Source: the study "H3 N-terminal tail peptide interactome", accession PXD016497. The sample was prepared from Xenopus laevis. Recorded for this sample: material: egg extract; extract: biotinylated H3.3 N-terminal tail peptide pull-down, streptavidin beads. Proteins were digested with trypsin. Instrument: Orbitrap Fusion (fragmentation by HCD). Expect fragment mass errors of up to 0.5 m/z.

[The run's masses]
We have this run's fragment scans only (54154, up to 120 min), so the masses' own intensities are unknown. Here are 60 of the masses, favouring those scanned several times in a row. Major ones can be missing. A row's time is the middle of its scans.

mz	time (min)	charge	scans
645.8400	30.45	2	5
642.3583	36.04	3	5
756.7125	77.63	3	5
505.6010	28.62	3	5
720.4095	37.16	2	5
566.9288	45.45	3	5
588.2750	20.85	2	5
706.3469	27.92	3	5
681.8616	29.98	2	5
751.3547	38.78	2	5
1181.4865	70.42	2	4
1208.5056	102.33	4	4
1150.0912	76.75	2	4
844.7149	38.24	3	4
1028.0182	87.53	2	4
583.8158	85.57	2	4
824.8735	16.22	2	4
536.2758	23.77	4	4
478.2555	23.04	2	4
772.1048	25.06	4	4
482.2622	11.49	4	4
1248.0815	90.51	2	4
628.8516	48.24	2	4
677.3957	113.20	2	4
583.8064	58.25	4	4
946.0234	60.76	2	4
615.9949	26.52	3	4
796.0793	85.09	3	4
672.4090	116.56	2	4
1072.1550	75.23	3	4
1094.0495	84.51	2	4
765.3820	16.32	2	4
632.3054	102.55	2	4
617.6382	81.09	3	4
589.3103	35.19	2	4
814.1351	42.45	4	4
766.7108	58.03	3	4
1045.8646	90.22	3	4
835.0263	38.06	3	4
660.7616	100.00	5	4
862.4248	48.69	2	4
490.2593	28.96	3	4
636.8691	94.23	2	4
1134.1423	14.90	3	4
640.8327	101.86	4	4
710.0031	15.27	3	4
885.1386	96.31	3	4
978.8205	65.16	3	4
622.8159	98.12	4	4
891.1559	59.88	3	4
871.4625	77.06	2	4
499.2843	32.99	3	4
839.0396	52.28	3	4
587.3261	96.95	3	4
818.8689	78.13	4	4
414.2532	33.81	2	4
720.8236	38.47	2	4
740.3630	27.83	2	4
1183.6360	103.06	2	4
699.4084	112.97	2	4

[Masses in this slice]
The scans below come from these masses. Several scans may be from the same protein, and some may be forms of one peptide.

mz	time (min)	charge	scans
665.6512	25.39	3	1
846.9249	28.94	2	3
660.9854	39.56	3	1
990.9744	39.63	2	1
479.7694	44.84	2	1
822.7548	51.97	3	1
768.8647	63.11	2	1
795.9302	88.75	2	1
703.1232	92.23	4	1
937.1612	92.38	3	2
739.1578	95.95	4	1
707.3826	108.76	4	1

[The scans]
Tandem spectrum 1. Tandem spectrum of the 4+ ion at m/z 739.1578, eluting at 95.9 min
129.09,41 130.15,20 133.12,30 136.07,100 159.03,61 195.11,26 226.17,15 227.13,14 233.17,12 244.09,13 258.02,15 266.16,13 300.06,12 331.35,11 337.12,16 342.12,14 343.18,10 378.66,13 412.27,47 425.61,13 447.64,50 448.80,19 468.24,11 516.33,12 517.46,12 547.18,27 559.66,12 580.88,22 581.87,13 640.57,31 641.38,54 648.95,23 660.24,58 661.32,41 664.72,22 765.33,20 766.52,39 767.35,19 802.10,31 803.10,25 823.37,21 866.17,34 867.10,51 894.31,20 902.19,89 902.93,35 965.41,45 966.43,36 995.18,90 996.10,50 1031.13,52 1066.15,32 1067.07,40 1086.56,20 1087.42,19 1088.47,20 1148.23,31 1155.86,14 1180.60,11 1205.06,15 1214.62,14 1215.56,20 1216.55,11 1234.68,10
Best match: GHAAPILYAAWAEAGFIKQSDLLNLRK 99%
Ions assigned:
m/z 136.07: Y immonium
m/z 995.18: y17^2+
m/z 902.19: y16^2+
m/z 159.03: W immonium
m/z 660.24: b7
m/z 447.64: b9^2+
m/z 412.27: b8^2+
m/z 965.41: b10
m/z 129.09: y1-H2O
m/z 766.52: y13^2+
m/z 966.43: b10 iso1
m/z 866.17: y15^2+
m/z 1066.15: y19^2+
m/z 802.10: y14^2+
m/z 547.18: b6
m/z 195.11: b2
m/z 823.37: b8
m/z 894.31: b9
m/z 1086.56: y9
m/z 337.12: b4
m/z 1214.62: y10
m/z 1155.86: b22^2+
m/z 266.16: b3
m/z 378.66: y6^2+

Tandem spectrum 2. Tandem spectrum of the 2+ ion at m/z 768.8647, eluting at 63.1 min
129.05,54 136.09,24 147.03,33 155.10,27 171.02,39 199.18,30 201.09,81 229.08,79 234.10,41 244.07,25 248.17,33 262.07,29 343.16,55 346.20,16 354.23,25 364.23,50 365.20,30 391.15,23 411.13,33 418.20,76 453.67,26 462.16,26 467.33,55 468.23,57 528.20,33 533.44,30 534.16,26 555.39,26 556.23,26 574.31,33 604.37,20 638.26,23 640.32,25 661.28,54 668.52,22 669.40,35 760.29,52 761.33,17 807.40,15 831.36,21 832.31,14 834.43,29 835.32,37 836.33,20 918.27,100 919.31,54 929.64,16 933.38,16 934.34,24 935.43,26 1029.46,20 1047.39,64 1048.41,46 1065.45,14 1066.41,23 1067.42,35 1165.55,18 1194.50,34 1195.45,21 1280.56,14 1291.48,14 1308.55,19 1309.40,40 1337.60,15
Best match: not identified

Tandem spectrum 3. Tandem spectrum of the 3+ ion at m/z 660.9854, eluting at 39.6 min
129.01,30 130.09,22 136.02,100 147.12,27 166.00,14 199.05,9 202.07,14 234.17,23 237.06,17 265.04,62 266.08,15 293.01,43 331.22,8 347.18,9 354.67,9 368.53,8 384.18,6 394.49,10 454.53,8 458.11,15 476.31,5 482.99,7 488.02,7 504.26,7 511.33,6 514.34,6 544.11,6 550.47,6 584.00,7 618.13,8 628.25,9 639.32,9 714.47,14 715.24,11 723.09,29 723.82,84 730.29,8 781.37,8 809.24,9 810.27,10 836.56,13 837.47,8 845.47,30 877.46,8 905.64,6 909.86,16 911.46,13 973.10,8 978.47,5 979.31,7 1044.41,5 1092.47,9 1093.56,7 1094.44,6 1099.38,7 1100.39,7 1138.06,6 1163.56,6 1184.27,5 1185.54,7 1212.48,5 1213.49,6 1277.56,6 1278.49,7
Best match: YEAGDPANANNDRFVLSK 99%
Ions assigned:
m/z 136.02: Y immonium
m/z 723.82: y13^2+
m/z 265.04: a2
m/z 293.01: b2
m/z 129.01: y1-H2O
m/z 147.12: y1
m/z 234.17: y2
m/z 714.47: y13-H2O^2+
m/z 639.32: y11^2+
m/z 347.18: y3
m/z 1092.47: y9
m/z 781.37: y14^2+
m/z 1099.38: b11-H2O
m/z 1093.56: y9 iso1
m/z 550.47: b11-H2O^2+
m/z 1163.56: y10
m/z 1277.56: y11
m/z 978.47: y8

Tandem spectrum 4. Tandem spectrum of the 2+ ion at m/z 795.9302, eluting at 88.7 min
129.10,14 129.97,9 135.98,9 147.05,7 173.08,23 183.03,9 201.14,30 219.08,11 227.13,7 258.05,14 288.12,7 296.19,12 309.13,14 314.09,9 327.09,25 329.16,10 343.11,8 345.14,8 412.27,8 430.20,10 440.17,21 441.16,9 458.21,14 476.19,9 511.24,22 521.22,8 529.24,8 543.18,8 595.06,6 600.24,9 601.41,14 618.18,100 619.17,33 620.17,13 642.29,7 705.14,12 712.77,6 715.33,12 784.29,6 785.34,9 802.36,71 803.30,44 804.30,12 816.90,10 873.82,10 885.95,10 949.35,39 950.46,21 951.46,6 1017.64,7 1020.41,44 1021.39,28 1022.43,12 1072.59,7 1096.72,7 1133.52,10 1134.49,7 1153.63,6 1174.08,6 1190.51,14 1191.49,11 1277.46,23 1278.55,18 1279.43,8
Best match: ISISGIAFPSPPNYK 99%
Ions assigned:
m/z 618.18: y5
m/z 802.36: y7
m/z 803.30: y7 iso1
m/z 1020.41: y9
m/z 949.35: y8
m/z 619.17: y5 iso1
m/z 201.14: b2
m/z 1021.39: y9 iso1
m/z 1277.46: y12
m/z 173.08: a2
m/z 950.46: y8 iso1
m/z 440.17: b5-H2O
m/z 1278.55: y12 iso1
m/z 129.10: y1-H2O
m/z 1190.51: y11
m/z 458.21: b5
m/z 705.14: y6
m/z 296.19: b3-H2O
m/z 1191.49: y11 iso1
m/z 430.20: a5
m/z 1133.52: y10
m/z 785.34: y7-NH3
m/z 183.03: b2-H2O
m/z 135.98: Y immonium
m/z 314.09: b3
m/z 600.24: y5-H2O
m/z 521.22: y4
m/z 543.18: a6
m/z 1134.49: y10 iso1
m/z 147.05: y1
m/z 642.29: b7
m/z 784.29: y7-H2O

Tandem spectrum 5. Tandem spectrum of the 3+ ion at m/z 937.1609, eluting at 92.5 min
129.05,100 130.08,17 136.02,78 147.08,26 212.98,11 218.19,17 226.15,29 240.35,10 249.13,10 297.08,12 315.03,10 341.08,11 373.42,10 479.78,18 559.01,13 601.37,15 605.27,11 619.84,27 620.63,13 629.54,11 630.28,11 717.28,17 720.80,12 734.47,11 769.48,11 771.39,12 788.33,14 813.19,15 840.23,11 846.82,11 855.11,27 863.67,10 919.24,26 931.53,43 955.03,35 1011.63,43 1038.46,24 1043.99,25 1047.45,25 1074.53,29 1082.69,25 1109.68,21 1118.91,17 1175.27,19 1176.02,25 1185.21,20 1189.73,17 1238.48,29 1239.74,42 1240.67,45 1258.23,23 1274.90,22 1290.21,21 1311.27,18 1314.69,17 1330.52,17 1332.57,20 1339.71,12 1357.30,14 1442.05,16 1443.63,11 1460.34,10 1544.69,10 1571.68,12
Best match: QSSSDRVTVIGAGVTLHEALAAADELAK 99%
Ions assigned:
m/z 129.05: y1-H2O
m/z 1011.63: b20^2+
m/z 1239.74: b25^2+
m/z 955.03: b19^2+
m/z 1238.48: y12
m/z 855.11: b17^2+
m/z 619.84: y12^2+
m/z 919.24: b18^2+
m/z 147.08: y1
m/z 1047.45: b21^2+
m/z 1082.69: b22^2+
m/z 1176.02: b24^2+
m/z 218.19: y2
m/z 717.28: y7
m/z 601.37: b12^2+
m/z 788.33: y8
m/z 1571.68: b16
m/z 720.80: b15-H2O^2+
m/z 840.23: y17^2+

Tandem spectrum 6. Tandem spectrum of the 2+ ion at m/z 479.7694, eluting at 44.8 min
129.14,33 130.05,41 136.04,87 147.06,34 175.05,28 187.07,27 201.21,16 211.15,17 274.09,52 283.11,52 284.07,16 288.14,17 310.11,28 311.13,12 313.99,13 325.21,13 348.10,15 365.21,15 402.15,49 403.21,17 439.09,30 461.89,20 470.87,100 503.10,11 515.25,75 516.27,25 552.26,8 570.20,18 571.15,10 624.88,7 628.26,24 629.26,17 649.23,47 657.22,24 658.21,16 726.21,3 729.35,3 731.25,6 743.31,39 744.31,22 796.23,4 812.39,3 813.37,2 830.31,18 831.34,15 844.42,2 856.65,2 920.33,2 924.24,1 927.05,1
Best match: QSDLLNLR 99%
Ions assigned:
m/z 470.87: precursor-H2O^2+
m/z 515.25: y4
m/z 402.15: y3
m/z 743.31: y6
m/z 175.05: y1
m/z 516.27: y4 iso1
m/z 628.26: y5
m/z 744.31: y6 iso1
m/z 830.31: y7
m/z 288.14: y2
m/z 403.21: y3 iso1
m/z 313.99: b3-NH3
m/z 812.39: y7-H2O
m/z 726.21: y6-NH3

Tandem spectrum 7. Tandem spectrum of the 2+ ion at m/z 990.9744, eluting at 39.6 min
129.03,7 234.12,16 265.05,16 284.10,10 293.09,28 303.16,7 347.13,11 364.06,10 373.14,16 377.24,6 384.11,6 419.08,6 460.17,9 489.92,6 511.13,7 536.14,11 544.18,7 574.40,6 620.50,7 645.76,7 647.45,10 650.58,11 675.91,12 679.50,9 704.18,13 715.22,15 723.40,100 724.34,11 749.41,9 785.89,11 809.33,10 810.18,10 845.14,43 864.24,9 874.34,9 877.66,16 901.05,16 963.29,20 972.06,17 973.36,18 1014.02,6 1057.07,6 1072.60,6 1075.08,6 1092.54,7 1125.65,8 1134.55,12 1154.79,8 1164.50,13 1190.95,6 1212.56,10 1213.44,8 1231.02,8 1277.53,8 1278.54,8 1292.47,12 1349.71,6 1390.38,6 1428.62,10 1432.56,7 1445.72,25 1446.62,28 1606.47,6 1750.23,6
Same neutral mass as scan 3, in a different charge state and at about the same time. The peaks in common include that scan's b2, y2, y3, y9, y11 and y13^2+.
Best match: YEAGDPANANNDRFVLSK 99%
Ions assigned:
m/z 723.40: y13^2+
m/z 845.14: y16^2+
m/z 293.09: b2
m/z 1446.62: y13 iso1
m/z 1445.72: y13
m/z 265.05: a2
m/z 234.12: y2
m/z 704.18: b7
m/z 536.14: b5
m/z 347.13: y3
m/z 1428.62: y13-NH3
m/z 364.06: b3
m/z 749.41: y6
m/z 874.34: b16^2+
m/z 1277.53: y11
m/z 129.03: y1-H2O
m/z 1092.54: y9

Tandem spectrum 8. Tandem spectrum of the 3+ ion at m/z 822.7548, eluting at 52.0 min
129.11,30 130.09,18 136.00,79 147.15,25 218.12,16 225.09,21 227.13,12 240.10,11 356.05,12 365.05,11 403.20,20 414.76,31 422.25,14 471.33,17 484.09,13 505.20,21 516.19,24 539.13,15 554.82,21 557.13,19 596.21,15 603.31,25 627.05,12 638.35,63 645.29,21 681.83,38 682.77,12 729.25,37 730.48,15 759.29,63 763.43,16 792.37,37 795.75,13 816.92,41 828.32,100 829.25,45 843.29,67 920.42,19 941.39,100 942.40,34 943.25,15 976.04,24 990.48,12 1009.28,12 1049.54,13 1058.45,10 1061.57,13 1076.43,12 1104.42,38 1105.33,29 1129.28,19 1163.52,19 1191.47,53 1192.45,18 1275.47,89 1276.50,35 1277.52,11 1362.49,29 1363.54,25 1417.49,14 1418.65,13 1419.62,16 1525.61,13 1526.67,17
Best match: TSRPDTAVIYSPEEKFEIGQAK 99%
Ions assigned:
m/z 941.39: b9
m/z 828.32: b8
m/z 1275.47: y11
m/z 136.00: Y immonium
m/z 638.35: y11^2+
m/z 1191.47: b11
m/z 829.25: b8 iso1
m/z 816.92: precursor-H2O^3+
m/z 681.83: y12^2+
m/z 1104.42: b10
m/z 792.37: y7
m/z 729.25: b7
m/z 1276.50: y11 iso1
m/z 942.40: b9 iso1
m/z 414.76: b8^2+
m/z 1362.49: y12
m/z 1105.33: b10 iso1
m/z 147.15: y1
m/z 1363.54: y12 iso1
m/z 976.04: b17^2+
m/z 516.19: y5
m/z 645.29: y6
m/z 403.20: y4
m/z 557.13: b5
m/z 920.42: y8
m/z 1192.45: b11 iso1
m/z 471.33: b9^2+
m/z 763.43: y13^2+
m/z 218.12: y2
m/z 539.13: b5-H2O
m/z 596.21: b11^2+
m/z 1417.49: b13
m/z 1061.57: y19^2+
m/z 1049.54: y9
m/z 1525.61: y13
m/z 1418.65: b13 iso1
m/z 1076.43: a10
m/z 365.05: b7^2+

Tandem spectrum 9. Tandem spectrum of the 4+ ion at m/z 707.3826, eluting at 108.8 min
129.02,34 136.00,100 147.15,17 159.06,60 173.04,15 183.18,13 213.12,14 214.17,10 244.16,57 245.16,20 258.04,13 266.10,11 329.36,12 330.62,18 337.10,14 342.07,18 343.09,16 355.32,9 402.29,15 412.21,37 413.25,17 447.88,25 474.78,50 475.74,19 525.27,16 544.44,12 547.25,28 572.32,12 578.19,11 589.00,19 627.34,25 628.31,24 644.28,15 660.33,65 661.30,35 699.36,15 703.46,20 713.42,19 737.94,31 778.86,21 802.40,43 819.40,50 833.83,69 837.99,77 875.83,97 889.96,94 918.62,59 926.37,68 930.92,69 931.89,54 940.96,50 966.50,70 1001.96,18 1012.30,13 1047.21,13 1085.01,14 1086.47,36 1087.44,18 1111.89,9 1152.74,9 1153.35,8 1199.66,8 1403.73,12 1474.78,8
Best match: GHAAPILYAAWAEAGFIKQSDLLNLR isolated at M+1 99%
Ions assigned:
m/z 136.00: Y immonium
m/z 837.99: y15^2+
m/z 966.50: y17^2+
m/z 930.92: y16^2+
m/z 660.33: b7
m/z 159.06: W immonium
m/z 802.40: y14^2+
m/z 412.21: b8^2+
m/z 1086.47: y9
m/z 661.30: b7 iso1
m/z 737.94: y13^2+
m/z 547.25: b6
m/z 447.88: b9^2+
m/z 330.62: b7^2+
m/z 1087.44: y9 iso1
m/z 1001.96: y18^2+
m/z 402.29: y3
m/z 337.10: b4
m/z 258.04: y4^2+
m/z 1403.73: y12
m/z 266.10: b3
m/z 1474.78: y13
m/z 1199.66: y10

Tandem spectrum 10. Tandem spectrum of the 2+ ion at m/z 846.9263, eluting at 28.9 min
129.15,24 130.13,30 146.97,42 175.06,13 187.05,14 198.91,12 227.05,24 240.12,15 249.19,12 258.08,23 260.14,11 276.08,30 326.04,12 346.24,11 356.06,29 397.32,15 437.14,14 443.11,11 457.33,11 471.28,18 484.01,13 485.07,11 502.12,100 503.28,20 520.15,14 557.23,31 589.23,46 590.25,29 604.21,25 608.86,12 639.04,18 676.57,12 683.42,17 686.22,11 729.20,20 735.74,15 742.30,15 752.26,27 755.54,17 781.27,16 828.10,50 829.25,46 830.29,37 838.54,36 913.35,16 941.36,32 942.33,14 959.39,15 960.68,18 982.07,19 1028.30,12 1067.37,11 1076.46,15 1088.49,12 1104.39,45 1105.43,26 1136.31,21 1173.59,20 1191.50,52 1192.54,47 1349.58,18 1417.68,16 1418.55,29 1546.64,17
Relative to scan 8, the neutral mass is about 773.40 Da lighter. Shared peaks include that scan's b5, b7, b9, b9^2+, b10, b11, b13 and y1. Shifted by that mass: scan 8's y9 to 276.08 (y2 here), y11 to 502.12 (y4 here), y12 to 589.23 (y5 here), y13 to 752.26 (y6 here).
Best match: TSRPDTAVIYSPEEK 99%
Ions assigned:
m/z 502.12: y4
m/z 1191.50: b11
m/z 1192.54: b11 iso1
m/z 589.23: y5
m/z 1104.39: b10
m/z 146.97: y1
m/z 941.36: b9
m/z 557.23: b5
m/z 276.08: y2
m/z 752.26: y6
m/z 1105.43: b10 iso1
m/z 258.08: y2-H2O
m/z 503.28: y4 iso1
m/z 729.20: b7
m/z 471.28: b9^2+
m/z 1546.64: b14
m/z 913.35: a9
m/z 1417.68: b13
m/z 1076.46: a10
m/z 942.33: b9 iso1

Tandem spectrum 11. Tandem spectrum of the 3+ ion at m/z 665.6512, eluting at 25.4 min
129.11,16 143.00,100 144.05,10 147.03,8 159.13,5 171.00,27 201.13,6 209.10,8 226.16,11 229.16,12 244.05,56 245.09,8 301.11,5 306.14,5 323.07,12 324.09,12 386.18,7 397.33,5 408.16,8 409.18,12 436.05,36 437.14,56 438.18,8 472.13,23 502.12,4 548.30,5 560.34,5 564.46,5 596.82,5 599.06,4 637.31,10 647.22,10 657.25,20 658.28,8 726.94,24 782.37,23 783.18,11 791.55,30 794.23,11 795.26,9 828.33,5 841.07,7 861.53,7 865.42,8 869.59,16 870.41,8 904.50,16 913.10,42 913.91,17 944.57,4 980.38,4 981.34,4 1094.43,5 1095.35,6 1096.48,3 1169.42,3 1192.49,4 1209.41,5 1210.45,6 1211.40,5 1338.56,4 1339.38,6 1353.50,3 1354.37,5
Best match: GISGVENEDNWHGKPMPK 99%
Ions assigned:
m/z 143.00: a2
m/z 244.05: y2
m/z 913.10: y16^2+
m/z 791.55: y13^2+
m/z 171.00: b2
m/z 726.94: y12^2+
m/z 472.13: y4
m/z 782.37: y13-H2O^2+
m/z 657.25: y6 or b7
m/z 869.59: y15^2+
m/z 794.23: y7
m/z 147.03: y1
m/z 841.07: y14^2+
m/z 386.18: a5
m/z 159.13: W immonium
m/z 1209.41: y10
m/z 1094.43: y9
m/z 1192.49: y10-NH3
m/z 980.38: y8

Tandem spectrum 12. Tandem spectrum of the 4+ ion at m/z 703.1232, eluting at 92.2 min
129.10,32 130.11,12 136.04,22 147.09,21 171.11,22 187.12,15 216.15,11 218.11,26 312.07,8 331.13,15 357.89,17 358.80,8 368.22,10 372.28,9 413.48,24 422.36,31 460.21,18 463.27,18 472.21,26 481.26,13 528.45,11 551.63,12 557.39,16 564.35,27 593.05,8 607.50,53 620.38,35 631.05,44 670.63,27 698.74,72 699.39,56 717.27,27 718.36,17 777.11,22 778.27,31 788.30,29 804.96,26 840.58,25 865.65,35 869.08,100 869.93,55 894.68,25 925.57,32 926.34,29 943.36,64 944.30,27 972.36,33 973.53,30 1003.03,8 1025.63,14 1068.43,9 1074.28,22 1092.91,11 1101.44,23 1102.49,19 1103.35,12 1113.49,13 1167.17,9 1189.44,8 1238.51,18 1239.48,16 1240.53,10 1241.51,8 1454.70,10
The same neutral mass as scan 5, in a different charge state and at about the same time. Recurring here: scan 5's y1, y2, y7, y8, y12 and y17^2+.
Best match: QSSSDRVTVIGAGVTLHEALAAADELAK 99%
Ions assigned:
m/z 869.08: y18^2+
m/z 698.74: precursor-H2O^4+
m/z 943.36: b9-NH3
m/z 865.65: y26^3+
m/z 972.36: y10
m/z 925.57: y19^2+
m/z 129.10: y1-H2O
m/z 788.30: y8
m/z 944.30: b9-NH3 iso1
m/z 717.27: y7
m/z 218.11: y2
m/z 804.96: y16^2+
m/z 894.68: y27^3+
m/z 840.58: y17^2+
m/z 1101.44: y11
m/z 147.09: y1
m/z 1102.49: y11 iso1
m/z 460.21: y4
m/z 1238.51: y12
m/z 1239.48: y12 iso1
m/z 331.13: y3
m/z 1025.63: y21^2+
m/z 1113.49: b11-NH3
m/z 216.15: b2

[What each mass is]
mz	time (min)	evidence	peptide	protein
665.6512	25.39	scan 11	GISGVENEDNWHGKPMPK	tktl2.L
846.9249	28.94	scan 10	TSRPDTAVIYSPEEK	tktl2.L
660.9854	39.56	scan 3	YEAGDPANANNDRFVLSK	tktl2.L
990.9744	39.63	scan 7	YEAGDPANANNDRFVLSK	tktl2.L
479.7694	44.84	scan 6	QSDLLNLR	tktl2.L
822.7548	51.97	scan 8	TSRPDTAVIYSPEEKFEIGQAK	tktl2.L
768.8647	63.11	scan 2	unlabelled	-
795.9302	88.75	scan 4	ISISGIAFPSPPNYK	tktl2.L
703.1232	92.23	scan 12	QSSSDRVTVIGAGVTLHEALAAADELAK	tktl2.L
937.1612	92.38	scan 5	QSSSDRVTVIGAGVTLHEALAAADELAK	tktl2.L
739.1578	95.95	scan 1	GHAAPILYAAWAEAGFIKQSDLLNLRK	tktl2.L
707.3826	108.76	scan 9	GHAAPILYAAWAEAGFIKQSDLLNLR isolated at M+1	tktl2.L

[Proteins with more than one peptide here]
- Scans 1, 3, 4, 5, 6, 7, 8, 9, 10, 11 and 12: 9 peptides of transketolase (tktl2.L, Q9I8J7). These scans cover residues 58-102, 250-267, 299-313, 475-496 and 500-527 of its 625 residues.